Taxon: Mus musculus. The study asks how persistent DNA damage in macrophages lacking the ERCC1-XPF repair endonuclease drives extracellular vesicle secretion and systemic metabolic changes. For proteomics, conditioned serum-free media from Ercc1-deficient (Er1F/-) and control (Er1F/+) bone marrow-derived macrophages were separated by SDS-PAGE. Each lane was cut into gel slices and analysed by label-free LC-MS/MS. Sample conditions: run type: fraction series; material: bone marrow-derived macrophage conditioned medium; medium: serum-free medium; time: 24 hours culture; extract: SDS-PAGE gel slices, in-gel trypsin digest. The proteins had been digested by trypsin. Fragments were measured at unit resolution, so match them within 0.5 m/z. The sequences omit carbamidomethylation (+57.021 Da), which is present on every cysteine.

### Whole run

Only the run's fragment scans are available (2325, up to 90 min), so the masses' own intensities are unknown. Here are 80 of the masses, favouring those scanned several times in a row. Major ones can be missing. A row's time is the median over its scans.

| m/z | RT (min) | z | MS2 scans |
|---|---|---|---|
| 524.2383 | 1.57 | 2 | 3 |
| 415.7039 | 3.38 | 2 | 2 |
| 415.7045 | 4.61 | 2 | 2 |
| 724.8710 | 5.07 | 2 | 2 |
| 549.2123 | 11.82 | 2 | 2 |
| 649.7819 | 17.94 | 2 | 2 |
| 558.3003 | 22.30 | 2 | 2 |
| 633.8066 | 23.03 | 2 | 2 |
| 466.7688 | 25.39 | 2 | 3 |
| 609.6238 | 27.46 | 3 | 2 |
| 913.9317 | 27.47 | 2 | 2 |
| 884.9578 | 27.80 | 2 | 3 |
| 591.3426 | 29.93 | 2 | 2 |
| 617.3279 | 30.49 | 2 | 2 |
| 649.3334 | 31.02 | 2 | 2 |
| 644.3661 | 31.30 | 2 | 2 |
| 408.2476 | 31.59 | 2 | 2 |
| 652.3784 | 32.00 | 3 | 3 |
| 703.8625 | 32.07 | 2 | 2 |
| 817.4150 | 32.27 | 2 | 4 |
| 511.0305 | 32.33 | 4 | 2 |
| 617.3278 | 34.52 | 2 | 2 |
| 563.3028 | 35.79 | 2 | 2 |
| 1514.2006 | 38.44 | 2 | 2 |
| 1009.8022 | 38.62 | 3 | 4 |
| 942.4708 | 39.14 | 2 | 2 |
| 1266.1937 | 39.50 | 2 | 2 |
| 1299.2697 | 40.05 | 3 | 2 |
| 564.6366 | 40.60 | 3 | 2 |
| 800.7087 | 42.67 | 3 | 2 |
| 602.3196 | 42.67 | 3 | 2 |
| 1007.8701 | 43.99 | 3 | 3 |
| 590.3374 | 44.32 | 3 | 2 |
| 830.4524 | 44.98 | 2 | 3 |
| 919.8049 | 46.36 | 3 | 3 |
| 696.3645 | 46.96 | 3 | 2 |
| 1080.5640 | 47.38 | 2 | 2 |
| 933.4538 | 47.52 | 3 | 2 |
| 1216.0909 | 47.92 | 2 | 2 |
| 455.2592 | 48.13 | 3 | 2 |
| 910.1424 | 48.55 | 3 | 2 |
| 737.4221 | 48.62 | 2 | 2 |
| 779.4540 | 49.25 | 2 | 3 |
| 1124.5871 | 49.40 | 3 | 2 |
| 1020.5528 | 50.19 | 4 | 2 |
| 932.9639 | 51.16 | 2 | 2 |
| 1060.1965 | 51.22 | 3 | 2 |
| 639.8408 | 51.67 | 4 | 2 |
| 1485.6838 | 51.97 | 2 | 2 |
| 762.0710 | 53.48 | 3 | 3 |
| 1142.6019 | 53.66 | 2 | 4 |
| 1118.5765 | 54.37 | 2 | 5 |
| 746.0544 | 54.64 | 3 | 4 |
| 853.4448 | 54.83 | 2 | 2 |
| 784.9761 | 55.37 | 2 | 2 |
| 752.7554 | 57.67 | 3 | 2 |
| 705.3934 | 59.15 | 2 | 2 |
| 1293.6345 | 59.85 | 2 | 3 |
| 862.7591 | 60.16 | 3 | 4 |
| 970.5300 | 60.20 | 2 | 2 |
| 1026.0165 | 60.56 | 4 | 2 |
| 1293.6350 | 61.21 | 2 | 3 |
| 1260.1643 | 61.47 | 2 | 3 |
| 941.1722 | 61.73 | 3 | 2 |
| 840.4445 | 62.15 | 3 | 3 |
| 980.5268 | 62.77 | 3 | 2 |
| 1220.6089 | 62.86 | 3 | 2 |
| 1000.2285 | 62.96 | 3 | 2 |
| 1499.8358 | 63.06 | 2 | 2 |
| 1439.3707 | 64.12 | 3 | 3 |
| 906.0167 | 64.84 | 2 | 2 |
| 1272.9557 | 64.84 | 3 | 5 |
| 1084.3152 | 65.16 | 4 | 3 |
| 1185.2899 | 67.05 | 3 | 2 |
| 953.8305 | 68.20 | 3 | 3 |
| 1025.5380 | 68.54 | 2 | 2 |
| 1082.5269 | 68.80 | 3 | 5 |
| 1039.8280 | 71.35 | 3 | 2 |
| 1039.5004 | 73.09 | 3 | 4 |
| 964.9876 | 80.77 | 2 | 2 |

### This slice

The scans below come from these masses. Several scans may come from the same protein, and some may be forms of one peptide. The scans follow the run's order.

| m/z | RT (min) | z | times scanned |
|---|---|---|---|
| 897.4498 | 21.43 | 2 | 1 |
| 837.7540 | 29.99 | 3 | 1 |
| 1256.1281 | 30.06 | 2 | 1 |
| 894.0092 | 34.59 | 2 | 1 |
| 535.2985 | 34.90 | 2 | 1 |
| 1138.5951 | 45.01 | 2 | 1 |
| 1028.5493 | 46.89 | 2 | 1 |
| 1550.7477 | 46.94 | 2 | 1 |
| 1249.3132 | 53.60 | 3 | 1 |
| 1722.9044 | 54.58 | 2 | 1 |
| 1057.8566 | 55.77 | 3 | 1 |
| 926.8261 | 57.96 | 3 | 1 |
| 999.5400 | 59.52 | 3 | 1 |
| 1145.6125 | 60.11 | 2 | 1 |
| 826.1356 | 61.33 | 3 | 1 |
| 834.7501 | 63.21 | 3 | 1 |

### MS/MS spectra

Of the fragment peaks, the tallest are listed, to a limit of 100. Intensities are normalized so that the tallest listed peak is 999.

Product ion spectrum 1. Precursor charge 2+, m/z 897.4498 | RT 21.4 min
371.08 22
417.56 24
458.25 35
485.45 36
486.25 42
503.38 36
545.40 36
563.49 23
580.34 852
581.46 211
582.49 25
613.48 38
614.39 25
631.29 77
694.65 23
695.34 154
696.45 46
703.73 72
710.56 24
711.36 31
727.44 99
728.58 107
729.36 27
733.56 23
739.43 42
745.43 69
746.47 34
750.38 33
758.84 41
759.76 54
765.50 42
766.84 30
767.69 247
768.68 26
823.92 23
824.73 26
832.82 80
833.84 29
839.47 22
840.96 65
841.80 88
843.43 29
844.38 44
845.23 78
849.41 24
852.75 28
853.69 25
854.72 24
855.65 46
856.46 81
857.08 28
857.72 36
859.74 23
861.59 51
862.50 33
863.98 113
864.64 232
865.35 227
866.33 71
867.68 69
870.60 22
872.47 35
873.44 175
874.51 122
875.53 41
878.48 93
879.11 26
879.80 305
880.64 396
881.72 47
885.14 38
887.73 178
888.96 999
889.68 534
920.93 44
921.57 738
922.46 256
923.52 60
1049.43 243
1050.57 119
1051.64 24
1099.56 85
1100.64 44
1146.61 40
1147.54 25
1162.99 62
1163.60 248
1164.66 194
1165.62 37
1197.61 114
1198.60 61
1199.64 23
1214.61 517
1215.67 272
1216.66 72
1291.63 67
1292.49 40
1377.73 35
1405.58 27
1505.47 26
Best candidate: IFGANKNKPEDYQGGR
Reliability: 99%
Protein: Protein disulfide-isomerase A6 (Pdia6, Q922R8)
Peaks accounted for: 580.34 y5; 695.34 y6; 921.57 y8; 1049.43 y9; 1163.60 y10; 1291.63 y11; 767.69 y14(2+); 840.96 y15(2+); 503.38 b5; 631.29 b6; 745.43 b7; 873.44 b8; 1099.56 b10; 1214.61 b11; 1377.73 b12; 1146.61 y10-NH3; 486.25 b5-NH3; 727.44 b7-H2O; 856.46 b8-NH3; 1197.61 b11-NH3; 581.46 y5 M+1; 696.45 y6 M+1; 746.47 b7 M+1; 874.51 b8 M+1; 922.46 y8 M+1; 1050.57 y9 M+1; 1100.64 b10 M+1; 1147.54 y10-NH3 M+1; 1164.66 y10 M+1; 1198.60 b11-NH3 M+1; 1215.67 b11 M+1; 1292.49 y11 M+1

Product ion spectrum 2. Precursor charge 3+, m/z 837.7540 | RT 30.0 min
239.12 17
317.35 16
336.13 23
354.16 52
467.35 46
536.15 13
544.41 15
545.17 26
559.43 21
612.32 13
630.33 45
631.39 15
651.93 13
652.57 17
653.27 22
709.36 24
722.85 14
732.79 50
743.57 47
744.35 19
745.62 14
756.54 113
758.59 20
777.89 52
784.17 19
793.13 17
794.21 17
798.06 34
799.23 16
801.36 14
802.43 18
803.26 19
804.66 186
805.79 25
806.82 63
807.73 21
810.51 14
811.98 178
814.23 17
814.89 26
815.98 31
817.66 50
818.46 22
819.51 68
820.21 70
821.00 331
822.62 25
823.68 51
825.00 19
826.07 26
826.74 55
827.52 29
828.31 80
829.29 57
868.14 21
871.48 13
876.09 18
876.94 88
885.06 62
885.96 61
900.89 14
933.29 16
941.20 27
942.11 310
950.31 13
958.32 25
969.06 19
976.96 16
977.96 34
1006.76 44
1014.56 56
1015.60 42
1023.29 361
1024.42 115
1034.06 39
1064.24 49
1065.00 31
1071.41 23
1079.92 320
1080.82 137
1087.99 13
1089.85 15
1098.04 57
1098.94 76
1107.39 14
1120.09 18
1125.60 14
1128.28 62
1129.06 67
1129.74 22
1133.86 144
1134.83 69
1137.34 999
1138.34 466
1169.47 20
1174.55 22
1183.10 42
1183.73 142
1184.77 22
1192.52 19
Best candidate: THDLYIQSHISENREEIEAVK
Reliability: 99%
Protein: Guanine deaminase (Gda, Q9R111)
Peaks accounted for: 559.43 y5; 821.00 y14(2+); 885.06 y15(2+); 1023.29 y17(2+); 1079.92 y18(2+); 1137.34 y19(2+); 354.16 b3; 467.35 b4; 630.33 b5; 743.57 b6; 958.32 b8; 1098.04 b18(2+); 1133.86 b19(2+); 1183.10 b20(2+); 811.98 y14-H2O(2+); 336.13 b3-H2O; 631.39 b5 M+1

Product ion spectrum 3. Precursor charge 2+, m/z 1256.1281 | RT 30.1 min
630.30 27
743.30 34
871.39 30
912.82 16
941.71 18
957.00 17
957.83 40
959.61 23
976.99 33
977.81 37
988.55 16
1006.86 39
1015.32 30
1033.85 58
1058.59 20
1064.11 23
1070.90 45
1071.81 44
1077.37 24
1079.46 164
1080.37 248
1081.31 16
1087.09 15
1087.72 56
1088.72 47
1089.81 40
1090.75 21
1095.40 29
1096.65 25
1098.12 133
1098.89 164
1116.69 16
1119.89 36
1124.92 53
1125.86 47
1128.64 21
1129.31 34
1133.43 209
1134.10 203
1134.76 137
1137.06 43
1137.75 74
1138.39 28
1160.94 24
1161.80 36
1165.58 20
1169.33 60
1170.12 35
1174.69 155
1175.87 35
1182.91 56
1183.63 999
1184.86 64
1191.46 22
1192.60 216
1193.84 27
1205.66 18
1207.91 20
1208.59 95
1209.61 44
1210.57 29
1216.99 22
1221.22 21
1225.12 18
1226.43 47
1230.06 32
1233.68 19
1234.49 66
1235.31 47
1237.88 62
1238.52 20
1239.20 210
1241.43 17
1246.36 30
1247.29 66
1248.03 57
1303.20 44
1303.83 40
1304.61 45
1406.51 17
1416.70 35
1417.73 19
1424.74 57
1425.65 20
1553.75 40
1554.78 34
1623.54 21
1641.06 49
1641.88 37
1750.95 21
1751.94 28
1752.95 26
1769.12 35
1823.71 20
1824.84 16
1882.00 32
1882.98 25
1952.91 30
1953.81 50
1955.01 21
The same neutral mass as scan 2, in a different charge state and at about the same time. The peaks in common include that scan's b5, b6, b18(2+), b19(2+) and y18(2+).
Best candidate: THDLYIQSHISENREEIEAVK
Reliability: 99%
Protein: Guanine deaminase (Gda, Q9R111)
Peaks accounted for: 1087.72 y9; 1303.83 y11; 1416.70 y12; 1553.75 y13; 1882.00 y16; 1079.46 y18(2+); 630.30 b5; 743.30 b6; 871.39 b7; 1208.59 b10; 1424.74 b12; 1952.91 b16; 1098.12 b18(2+); 1133.43 b19(2+); 1750.95 y15-H2O; 1751.94 y15-NH3; 1088.72 y9 M+1; 1209.61 b10 M+1; 1417.73 y12 M+1; 1425.65 b12 M+1; 1554.78 y13 M+1; 1752.95 y15-NH3 M+1; 1882.98 y16 M+1

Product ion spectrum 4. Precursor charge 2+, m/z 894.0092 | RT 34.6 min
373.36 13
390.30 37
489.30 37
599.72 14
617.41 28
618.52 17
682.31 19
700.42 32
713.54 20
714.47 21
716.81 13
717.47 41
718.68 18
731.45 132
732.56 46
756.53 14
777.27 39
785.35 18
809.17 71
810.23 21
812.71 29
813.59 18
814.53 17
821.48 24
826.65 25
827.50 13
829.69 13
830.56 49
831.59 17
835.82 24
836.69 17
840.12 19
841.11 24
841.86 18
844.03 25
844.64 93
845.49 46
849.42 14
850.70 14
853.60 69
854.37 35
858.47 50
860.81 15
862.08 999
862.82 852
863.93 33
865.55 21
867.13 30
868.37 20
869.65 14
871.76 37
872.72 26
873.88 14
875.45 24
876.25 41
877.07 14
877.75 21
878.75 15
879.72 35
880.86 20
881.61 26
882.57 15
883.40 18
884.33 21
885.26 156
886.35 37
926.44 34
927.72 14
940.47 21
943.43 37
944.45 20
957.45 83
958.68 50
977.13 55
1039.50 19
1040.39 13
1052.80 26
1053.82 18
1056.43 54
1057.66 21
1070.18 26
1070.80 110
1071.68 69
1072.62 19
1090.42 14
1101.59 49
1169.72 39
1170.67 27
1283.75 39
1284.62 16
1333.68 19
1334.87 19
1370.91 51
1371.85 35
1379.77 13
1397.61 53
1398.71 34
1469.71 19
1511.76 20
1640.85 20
Best candidate: AVM(ox)VSNVLLINKVNEK
Reliability: 99%
Protein: Guanine deaminase (Gda, Q9R111)
Peaks accounted for: 390.30 y3; 489.30 y4; 617.41 y5; 731.45 y6; 844.64 y7; 957.45 y8; 1070.80 y9; 1169.72 y10; 1283.75 y11; 1370.91 y12; 809.17 y14(2+); 717.47 b7; 830.56 b8; 943.43 b9; 714.47 y6-NH3; 826.65 y7-H2O; 1052.80 y9-H2O; 700.42 b7-NH3; 926.44 b9-NH3; 885.26 p-H2O(2+); 732.56 y6 M+1; 831.59 b8 M+1; 845.49 y7 M+1; 944.45 b9 M+1; 1053.82 y9-H2O M+1; 1071.68 y9 M+1; 1284.62 y11 M+1; 1371.85 y12 M+1

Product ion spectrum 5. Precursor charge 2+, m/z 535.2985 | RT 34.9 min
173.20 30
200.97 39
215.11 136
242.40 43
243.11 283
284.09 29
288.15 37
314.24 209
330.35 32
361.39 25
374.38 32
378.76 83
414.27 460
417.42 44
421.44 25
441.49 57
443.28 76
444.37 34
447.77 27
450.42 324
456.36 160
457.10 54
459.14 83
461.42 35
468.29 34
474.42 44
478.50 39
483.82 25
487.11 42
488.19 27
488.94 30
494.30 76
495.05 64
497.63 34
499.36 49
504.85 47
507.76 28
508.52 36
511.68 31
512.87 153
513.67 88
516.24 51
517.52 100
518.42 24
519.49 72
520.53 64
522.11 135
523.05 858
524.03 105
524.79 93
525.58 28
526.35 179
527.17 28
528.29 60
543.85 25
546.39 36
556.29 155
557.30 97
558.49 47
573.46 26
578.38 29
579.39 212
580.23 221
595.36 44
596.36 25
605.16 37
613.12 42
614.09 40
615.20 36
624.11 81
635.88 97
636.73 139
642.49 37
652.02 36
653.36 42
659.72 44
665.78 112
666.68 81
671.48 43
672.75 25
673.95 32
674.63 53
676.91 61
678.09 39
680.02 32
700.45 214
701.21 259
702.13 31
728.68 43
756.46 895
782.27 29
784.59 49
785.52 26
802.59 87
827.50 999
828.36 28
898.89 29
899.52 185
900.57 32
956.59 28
Best candidate: LEAPLEELR
Reliability: 99%
Protein: 26S proteasome non-ATPase regulatory subunit 5 (Psmd5, Q8BJY1)
Peaks accounted for: 288.15 y2; 417.42 y3; 546.39 y4; 756.46 y6; 378.76 y6(2+); 827.50 y7; 414.27 y7(2+); 956.59 y8; 243.11 b2; 314.24 b3; 653.36 b6; 528.29 y4-H2O; 215.11 a2; 526.35 p-H2O(2+); 828.36 y7 M+1

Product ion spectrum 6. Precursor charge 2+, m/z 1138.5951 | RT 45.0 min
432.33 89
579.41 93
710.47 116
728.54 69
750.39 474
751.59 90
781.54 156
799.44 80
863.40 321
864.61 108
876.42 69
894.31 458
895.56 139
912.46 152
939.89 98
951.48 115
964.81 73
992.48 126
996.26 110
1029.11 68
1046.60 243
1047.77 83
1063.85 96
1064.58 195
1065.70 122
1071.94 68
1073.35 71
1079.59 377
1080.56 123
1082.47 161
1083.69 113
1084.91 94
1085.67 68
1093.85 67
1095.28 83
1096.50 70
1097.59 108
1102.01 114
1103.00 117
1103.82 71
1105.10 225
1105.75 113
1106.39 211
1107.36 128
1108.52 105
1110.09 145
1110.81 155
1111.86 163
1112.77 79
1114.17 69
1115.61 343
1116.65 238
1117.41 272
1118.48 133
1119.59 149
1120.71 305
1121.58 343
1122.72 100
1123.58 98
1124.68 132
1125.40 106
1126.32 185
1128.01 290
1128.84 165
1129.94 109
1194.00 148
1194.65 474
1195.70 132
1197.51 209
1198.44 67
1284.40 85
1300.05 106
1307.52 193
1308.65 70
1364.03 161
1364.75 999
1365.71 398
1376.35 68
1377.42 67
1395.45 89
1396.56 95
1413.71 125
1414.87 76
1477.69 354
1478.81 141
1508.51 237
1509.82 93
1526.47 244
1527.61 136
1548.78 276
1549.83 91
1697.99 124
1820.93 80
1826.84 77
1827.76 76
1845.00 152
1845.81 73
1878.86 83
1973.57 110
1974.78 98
Best candidate: LATLGGSQALGLDSEIGNFEVGK
Reliability: 99%
Protein: Guanine deaminase (Gda, Q9R111)
Peaks accounted for: 432.33 y4; 579.41 y5; 750.39 y7; 863.40 y8; 992.48 y9; 1079.59 y10; 1194.65 y11; 1307.52 y12; 1364.75 y13; 1477.69 y14; 1548.78 y15; 1820.93 y18; 996.26 y20(2+); 1046.60 y21(2+); 728.54 b8; 799.44 b9; 912.46 b10; 1082.47 b12; 1197.51 b13; 1413.71 b15; 1697.99 b18; 1845.00 b19; 710.47 b8-H2O; 781.54 b9-H2O; 894.31 b10-H2O; 951.48 b11-H2O; 1064.58 b12-H2O; 1509.82 b16-NH3; 1826.84 b19-H2O; 751.59 y7 M+1; 1065.70 b12-H2O M+1; 1080.56 y10 M+1; 1195.70 y11 M+1; 1198.44 b13 M+1; 1308.65 y12 M+1; 1365.71 y13 M+1; 1414.87 b15 M+1; 1478.81 y14 M+1; 1549.83 y15 M+1; 1845.81 b19 M+1

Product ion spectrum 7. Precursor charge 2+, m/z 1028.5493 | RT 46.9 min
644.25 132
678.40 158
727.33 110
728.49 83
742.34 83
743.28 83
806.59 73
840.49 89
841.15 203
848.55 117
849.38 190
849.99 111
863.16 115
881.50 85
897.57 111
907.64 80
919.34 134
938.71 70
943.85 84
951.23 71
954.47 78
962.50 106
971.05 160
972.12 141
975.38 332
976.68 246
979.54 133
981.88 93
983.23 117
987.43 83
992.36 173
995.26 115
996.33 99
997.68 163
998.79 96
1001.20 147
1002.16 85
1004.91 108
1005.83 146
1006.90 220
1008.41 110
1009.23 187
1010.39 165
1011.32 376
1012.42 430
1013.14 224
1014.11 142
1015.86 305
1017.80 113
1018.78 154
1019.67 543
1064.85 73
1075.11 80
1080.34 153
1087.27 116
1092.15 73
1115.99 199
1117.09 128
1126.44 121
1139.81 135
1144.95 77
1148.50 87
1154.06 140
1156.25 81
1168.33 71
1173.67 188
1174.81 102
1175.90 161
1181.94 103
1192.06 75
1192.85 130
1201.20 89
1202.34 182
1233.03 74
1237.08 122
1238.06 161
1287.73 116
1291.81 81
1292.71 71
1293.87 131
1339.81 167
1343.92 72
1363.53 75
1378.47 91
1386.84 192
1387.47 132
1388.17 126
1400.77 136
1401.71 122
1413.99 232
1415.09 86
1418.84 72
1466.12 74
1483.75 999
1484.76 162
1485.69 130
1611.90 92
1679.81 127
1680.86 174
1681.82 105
Best candidate: FALLKGSFSEQGINEFLR
Reliability: 99%
Protein: Protein disulfide-isomerase A6 (Pdia6, Q922R8)
Peaks accounted for: 678.40 y5; 848.55 y7; 976.68 y8; 1192.85 y10; 1339.81 y11; 1483.75 y13; 1611.90 y14; 806.59 y14(2+); 863.16 y15(2+); 1019.67 p-H2O(2+); 1484.76 y13 M+1

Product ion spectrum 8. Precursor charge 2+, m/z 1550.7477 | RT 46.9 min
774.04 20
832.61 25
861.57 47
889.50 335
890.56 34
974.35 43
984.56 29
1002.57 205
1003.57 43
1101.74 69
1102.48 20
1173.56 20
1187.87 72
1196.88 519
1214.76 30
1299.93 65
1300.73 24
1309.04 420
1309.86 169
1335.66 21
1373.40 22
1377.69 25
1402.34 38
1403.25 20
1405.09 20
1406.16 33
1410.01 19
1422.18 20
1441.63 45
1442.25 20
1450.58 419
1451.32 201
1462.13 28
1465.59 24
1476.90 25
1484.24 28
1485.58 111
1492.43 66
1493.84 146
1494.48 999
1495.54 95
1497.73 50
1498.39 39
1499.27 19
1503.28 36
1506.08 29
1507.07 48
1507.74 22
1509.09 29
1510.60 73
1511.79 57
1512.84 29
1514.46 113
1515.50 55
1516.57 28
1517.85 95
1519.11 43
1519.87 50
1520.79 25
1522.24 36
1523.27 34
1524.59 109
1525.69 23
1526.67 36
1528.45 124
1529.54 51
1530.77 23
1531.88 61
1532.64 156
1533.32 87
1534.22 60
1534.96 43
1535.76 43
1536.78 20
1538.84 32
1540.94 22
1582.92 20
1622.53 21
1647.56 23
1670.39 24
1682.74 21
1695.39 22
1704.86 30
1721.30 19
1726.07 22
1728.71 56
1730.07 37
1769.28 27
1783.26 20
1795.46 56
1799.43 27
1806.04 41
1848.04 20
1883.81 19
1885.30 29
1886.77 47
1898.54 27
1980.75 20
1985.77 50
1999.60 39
Best candidate: (ac)-ASPGEPQPPAPDTSSFDYLVIGGGSGGLASAR
Reliability: 90%
Protein: Glutathione reductase, mitochondrial (Gsr, P47791)
Peaks accounted for: 832.61 y10; 889.50 y11; 1002.57 y12; 1101.74 y13; 1214.76 y14; 1377.69 y15; 1196.88 y25(2+); 1309.04 y27(2+); 1450.58 y30(2+); 1494.48 y31(2+); 974.35 b10; 1886.77 b18; 984.56 y12-H2O; 1485.58 y31-H2O(2+); 890.56 y11 M+1; 1003.57 y12 M+1

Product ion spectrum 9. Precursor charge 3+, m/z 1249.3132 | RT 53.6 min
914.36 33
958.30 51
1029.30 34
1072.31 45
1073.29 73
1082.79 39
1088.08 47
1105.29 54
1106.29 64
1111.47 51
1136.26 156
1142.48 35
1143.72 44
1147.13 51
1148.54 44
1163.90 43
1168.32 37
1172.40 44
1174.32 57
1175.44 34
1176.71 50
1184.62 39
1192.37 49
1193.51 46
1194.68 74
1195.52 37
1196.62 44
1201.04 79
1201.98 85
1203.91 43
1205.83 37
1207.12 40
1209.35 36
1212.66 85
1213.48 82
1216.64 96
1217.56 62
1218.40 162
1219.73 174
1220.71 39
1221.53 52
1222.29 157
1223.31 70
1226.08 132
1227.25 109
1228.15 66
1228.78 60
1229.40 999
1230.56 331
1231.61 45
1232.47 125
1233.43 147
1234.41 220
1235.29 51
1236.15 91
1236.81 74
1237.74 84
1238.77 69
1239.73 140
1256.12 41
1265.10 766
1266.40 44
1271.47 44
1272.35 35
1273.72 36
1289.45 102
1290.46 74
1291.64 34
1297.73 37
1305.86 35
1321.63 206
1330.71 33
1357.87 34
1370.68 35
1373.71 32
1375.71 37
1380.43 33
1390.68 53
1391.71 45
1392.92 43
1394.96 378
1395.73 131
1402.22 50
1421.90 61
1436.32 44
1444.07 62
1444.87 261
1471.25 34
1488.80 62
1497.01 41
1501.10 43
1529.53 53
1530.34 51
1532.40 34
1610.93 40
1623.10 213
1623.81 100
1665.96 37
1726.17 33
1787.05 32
Best candidate: TAELSPFIVFIAPTDQGTQTEALQQLQKDSEAIR
Reliability: 90%
Protein: 55 kDa erythrocyte membrane protein (Mpp1, P70290)
Peaks accounted for: 1229.40 y22(2+); 1265.10 y23(2+); 1321.63 y24(2+); 1394.96 y25(2+); 1623.10 y29(2+)

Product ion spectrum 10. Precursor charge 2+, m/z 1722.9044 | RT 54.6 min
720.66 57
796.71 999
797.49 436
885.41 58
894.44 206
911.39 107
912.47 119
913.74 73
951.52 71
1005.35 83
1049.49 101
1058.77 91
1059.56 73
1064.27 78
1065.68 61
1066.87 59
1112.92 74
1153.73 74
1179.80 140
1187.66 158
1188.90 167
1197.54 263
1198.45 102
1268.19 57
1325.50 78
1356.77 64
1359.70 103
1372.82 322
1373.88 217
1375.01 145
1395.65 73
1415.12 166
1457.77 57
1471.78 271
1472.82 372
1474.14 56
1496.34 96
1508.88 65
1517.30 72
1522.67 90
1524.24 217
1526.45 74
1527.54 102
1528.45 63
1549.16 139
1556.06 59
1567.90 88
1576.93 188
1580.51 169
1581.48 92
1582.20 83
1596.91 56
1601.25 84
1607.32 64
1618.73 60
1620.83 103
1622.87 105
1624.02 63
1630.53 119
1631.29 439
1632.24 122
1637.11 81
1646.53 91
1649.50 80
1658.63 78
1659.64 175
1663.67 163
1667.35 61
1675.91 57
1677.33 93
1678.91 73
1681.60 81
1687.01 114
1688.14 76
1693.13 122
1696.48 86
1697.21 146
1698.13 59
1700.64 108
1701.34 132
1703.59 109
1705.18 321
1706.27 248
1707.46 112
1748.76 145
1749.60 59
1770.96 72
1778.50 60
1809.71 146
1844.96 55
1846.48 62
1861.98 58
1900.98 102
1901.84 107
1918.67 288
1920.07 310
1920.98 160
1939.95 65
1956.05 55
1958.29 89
Against scan 6, the neutral mass is about 1168.62 Da heavier. The peaks in common include scan 6's b10 and b13. Moved by the same mass, divided by the ion's charge: scan 6's y20(2+) to 1580.51 (y30(2+) here), y21(2+) to 1631.29 (y31(2+) here).
Best candidate: LATLGGSQALGLDSEIGNFEVGKEFDALLINPR
Reliability: 99%
Protein: Guanine deaminase (Gda, Q9R111)
Peaks accounted for: 796.71 y7; 911.39 y8; 1058.77 y9; 1187.66 y10; 1372.82 y12; 1471.78 y13; 1861.98 y16; 1580.51 y30(2+); 1631.29 y31(2+); 912.47 b10; 1197.54 b13; 1900.98 y17-H2O; 951.52 b11-H2O; 1065.68 b12-NH3; 1179.80 b13-H2O; 1395.65 b15-H2O; 1508.88 b16-H2O; 1956.05 b20-H2O; 894.44 b10-H2O or y8-NH3; 1198.45 b13 M+1; 1373.88 y12 M+1; 1901.84 y17-H2O M+1

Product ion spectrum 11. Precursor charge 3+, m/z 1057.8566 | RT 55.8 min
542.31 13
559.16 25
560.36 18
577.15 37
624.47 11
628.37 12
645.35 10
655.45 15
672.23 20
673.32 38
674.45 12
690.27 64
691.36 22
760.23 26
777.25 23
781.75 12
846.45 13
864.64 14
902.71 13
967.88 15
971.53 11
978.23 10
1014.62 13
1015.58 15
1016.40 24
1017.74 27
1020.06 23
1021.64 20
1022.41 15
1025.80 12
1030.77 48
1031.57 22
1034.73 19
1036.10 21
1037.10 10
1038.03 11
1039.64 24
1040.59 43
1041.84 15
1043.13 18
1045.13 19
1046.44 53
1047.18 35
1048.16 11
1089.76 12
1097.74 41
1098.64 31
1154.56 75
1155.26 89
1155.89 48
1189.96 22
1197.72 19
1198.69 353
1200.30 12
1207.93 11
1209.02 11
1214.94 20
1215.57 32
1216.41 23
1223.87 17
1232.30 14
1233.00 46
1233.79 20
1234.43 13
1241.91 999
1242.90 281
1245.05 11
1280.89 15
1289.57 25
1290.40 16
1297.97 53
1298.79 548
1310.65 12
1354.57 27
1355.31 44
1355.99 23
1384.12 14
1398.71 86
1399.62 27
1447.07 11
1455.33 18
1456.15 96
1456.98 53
Best candidate: NFDSLISSNCTEELENAGVEVLKFTQVK
Reliability: 90%
Protein: Glutathione reductase, mitochondrial (Gsr, P47791)
Peaks accounted for: 1017.74 y18(2+); 1097.74 y19(2+); 1154.56 y20(2+); 1241.91 y22(2+); 1456.15 y26(2+); 577.15 b5; 690.27 b6; 777.25 b7; 1155.26 b21(2+); 691.36 b6 M+1

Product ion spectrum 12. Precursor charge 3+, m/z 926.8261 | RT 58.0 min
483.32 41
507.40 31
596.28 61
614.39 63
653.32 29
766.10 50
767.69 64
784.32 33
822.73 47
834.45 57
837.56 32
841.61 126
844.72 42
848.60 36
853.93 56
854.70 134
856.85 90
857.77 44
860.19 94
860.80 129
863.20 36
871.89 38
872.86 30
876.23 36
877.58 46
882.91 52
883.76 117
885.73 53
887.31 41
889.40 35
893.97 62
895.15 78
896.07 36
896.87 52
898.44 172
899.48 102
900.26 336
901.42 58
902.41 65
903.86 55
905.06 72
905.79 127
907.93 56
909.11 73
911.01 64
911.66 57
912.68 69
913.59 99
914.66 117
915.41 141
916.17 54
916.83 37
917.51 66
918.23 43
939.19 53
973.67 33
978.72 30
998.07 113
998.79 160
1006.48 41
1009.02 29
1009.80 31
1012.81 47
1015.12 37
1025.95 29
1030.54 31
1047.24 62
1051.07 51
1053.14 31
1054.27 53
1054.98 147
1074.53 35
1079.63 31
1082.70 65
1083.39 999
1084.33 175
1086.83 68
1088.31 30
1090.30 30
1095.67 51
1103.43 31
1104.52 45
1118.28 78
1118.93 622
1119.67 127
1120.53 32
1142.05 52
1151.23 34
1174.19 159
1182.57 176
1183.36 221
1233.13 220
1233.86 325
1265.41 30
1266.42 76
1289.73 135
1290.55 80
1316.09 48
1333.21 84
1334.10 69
Best candidate: ISLTQAGLEALFESNLLDDLKNVM(ox)K
Reliability: 99%
Protein: 26S proteasome non-ATPase regulatory subunit 5 (Psmd5, Q8BJY1)
Peaks accounted for: 507.40 y4; 841.61 y14(2+); 898.44 y15(2+); 998.07 y17(2+); 1054.98 y18(2+); 1083.39 y19(2+); 1118.93 y20(2+); 1182.57 y21(2+); 1233.13 y22(2+); 1289.73 y23(2+); 860.19 y23(3+); 1333.21 y24(2+); 614.39 b6; 913.59 b9

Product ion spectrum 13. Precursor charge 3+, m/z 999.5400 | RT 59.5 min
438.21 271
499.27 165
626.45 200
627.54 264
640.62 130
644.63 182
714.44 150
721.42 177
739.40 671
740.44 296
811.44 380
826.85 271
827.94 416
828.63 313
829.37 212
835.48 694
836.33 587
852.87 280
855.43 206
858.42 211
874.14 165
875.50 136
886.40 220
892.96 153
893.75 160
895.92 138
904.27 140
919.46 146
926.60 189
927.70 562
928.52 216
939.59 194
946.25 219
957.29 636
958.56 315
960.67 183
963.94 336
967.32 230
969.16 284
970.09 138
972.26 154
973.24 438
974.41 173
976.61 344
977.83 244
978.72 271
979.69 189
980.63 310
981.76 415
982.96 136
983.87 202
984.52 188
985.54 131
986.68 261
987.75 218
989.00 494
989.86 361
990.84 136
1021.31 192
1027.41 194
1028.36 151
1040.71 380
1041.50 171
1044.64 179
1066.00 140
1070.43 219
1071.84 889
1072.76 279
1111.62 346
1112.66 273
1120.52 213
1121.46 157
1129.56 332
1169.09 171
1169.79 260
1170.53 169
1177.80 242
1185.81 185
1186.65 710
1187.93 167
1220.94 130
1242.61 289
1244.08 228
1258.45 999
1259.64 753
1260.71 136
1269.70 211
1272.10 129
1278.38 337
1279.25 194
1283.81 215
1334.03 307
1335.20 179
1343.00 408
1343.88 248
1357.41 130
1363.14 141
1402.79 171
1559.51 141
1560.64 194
Best candidate: GAAIEALNDGELQKAIDLFTDAIKLNPR
Reliability: 99%
Protein: Hsc70-interacting protein (St13, Q99L47)
Peaks accounted for: 499.27 y4; 627.54 y5; 811.44 y7; 926.60 y8; 1402.79 y12; 978.72 y17(2+); 1071.84 y19(2+); 1242.61 y22(2+); 1278.38 y23(2+); 1343.00 y24(2+); 957.29 y26(3+); 980.63 y27(3+); 626.45 b7; 1185.81 b23(2+); 1363.14 b26(2+); 976.61 b19-H2O(2+); 855.43 b9 or b17(2+); 1129.56 y20(2+) or b22(2+)

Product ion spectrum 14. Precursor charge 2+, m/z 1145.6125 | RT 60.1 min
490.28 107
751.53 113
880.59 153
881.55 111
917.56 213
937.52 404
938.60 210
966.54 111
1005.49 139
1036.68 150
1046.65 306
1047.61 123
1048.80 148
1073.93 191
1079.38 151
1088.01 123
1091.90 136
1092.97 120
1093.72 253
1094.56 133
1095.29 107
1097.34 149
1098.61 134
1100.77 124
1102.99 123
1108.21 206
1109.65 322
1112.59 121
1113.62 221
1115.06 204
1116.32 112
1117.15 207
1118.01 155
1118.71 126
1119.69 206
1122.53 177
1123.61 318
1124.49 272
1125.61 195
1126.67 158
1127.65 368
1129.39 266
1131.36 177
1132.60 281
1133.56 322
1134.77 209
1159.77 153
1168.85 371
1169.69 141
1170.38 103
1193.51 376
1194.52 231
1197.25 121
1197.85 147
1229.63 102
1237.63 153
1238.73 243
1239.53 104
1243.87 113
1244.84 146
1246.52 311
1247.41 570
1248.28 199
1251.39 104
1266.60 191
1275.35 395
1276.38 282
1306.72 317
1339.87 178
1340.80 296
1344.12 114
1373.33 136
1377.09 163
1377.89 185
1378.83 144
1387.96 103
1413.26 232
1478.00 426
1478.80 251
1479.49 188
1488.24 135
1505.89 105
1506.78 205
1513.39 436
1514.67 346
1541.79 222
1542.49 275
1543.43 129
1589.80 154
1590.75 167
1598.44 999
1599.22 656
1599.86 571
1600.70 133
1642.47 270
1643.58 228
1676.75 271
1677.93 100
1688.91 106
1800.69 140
Best candidate: ISLTQAGLEALFESNLLDDLK
Reliability: 90%
Protein: 26S proteasome non-ATPase regulatory subunit 5 (Psmd5, Q8BJY1)
Peaks accounted for: 490.28 y4; 917.56 y8; 1046.65 y9; 1193.51 y10; 1306.72 y11; 1377.89 y12; 1506.78 y13; 1676.75 y15; 1244.84 b12; 966.54 b10-H2O; 1047.61 y9 M+1; 1194.52 y10 M+1; 1378.83 y12 M+1; 1677.93 y15 M+1

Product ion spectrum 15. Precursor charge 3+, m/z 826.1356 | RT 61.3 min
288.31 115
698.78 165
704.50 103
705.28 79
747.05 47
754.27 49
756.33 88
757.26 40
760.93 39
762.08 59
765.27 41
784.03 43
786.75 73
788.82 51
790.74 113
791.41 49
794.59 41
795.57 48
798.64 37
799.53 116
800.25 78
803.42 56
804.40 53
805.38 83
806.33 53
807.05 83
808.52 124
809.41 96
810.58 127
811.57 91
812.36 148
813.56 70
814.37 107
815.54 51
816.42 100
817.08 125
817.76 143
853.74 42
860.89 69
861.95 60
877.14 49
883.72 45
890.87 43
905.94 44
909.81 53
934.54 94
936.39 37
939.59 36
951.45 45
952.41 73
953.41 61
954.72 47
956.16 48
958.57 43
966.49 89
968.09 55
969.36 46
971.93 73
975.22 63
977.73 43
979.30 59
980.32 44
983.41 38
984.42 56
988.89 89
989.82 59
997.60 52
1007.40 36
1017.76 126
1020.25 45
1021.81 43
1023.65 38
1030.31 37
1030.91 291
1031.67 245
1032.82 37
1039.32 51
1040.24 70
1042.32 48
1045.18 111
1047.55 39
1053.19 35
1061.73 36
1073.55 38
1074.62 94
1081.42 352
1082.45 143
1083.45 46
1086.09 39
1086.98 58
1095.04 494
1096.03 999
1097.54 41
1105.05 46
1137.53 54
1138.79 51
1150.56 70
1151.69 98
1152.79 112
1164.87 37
Best candidate: (ac)-AAQAVSLLREVARLEAPLEELR
Reliability: 99%
Protein: 26S proteasome non-ATPase regulatory subunit 5 (Psmd5, Q8BJY1)
Peaks accounted for: 288.31 y2; 756.33 y6; 952.41 b9; 1081.42 b10; 704.50 b13(2+); 966.49 b18(2+); 1030.91 b19(2+); 1095.04 b20(2+); 1151.69 b21(2+); 934.54 b9-H2O; 816.42 b15-H2O(2+); 698.78 y12(2+) or y18(3+); 757.26 y6 M+1; 1082.45 b10 M+1

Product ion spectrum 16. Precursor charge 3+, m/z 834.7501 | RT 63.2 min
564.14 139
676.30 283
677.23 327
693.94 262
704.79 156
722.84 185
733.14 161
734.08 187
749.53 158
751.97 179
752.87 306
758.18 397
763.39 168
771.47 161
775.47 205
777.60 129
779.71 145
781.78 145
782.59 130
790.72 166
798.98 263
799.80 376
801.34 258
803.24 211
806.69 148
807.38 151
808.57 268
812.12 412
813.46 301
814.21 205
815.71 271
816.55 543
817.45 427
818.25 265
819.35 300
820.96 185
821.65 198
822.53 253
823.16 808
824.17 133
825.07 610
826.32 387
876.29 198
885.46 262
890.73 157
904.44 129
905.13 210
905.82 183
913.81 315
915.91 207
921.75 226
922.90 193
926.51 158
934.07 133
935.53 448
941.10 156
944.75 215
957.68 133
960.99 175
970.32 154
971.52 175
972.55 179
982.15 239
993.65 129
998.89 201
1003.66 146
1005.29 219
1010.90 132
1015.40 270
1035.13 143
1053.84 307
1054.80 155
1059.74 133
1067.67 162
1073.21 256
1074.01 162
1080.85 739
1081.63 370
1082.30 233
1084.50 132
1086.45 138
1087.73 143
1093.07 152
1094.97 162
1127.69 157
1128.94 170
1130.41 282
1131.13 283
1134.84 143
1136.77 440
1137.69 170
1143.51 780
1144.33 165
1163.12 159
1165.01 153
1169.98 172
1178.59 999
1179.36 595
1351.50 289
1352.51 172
Best candidate: (ac)-MDQFISAFLKGASENSFQQLAK
Reliability: 99%
Protein: GTP-binding protein (Ifi47, Q61635)
Peaks accounted for: 935.53 y8; 913.81 y17(2+); 1165.01 y21(2+); 564.14 b4; 677.23 b5; 1351.50 b12; 676.30 b12(2+); 1086.45 b19(2+); 1143.51 b20(2+); 1178.59 b21(2+); 1352.51 b12 M+1

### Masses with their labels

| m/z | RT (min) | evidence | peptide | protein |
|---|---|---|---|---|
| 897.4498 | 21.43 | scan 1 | IFGANKNKPEDYQGGR | Pdia6 |
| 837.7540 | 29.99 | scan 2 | THDLYIQSHISENREEIEAVK | Gda |
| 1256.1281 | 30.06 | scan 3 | THDLYIQSHISENREEIEAVK | Gda |
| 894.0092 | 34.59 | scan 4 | AVM(ox)VSNVLLINKVNEK | Gda |
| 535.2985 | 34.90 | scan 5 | LEAPLEELR | Psmd5 |
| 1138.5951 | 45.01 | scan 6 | LATLGGSQALGLDSEIGNFEVGK | Gda |
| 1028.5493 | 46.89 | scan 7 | FALLKGSFSEQGINEFLR | Pdia6 |
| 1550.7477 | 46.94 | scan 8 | (ac)-ASPGEPQPPAPDTSSFDYLVIGGGSGGLASAR | Gsr |
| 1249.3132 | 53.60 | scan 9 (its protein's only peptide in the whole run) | TAELSPFIVFIAPTDQGTQTEALQQLQKDSEAIR | Mpp1 (rests on one peptide) |
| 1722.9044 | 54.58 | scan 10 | LATLGGSQALGLDSEIGNFEVGKEFDALLINPR | Gda |
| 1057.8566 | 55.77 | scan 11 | NFDSLISSNCTEELENAGVEVLKFTQVK | Gsr |
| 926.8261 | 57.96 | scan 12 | ISLTQAGLEALFESNLLDDLKNVM(ox)K | Psmd5 |
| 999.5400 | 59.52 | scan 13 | GAAIEALNDGELQKAIDLFTDAIKLNPR | St13 |
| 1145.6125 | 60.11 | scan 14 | ISLTQAGLEALFESNLLDDLK | Psmd5 |
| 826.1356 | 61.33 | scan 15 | (ac)-AAQAVSLLREVARLEAPLEELR | Psmd5 |
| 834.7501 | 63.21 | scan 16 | (ac)-MDQFISAFLKGASENSFQQLAK | Ifi47 |

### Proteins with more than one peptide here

- Scans 1 and 7: 2 peptides of Protein disulfide-isomerase A6 (Pdia6, Q922R8). These scans cover residues 103-118 and 369-386 of its 440 residues.
- Scans 2, 3, 4, 6 and 10: 4 peptides of Guanine deaminase (Gda, Q9R111). These scans cover residues 232-252, 346-361 and 371-403 of its 454 residues.
- Scans 5, 12, 14 and 15: 4 peptides of 26S proteasome non-ATPase regulatory subunit 5 (Psmd5, Q8BJY1). These scans cover residues 2-23 and 152-176 of its 504 residues.
- Scans 8 and 11: 2 peptides of Glutathione reductase, mitochondrial (Gsr, P47791). These scans cover residues 28-59 and 247-274 of its 500 residues.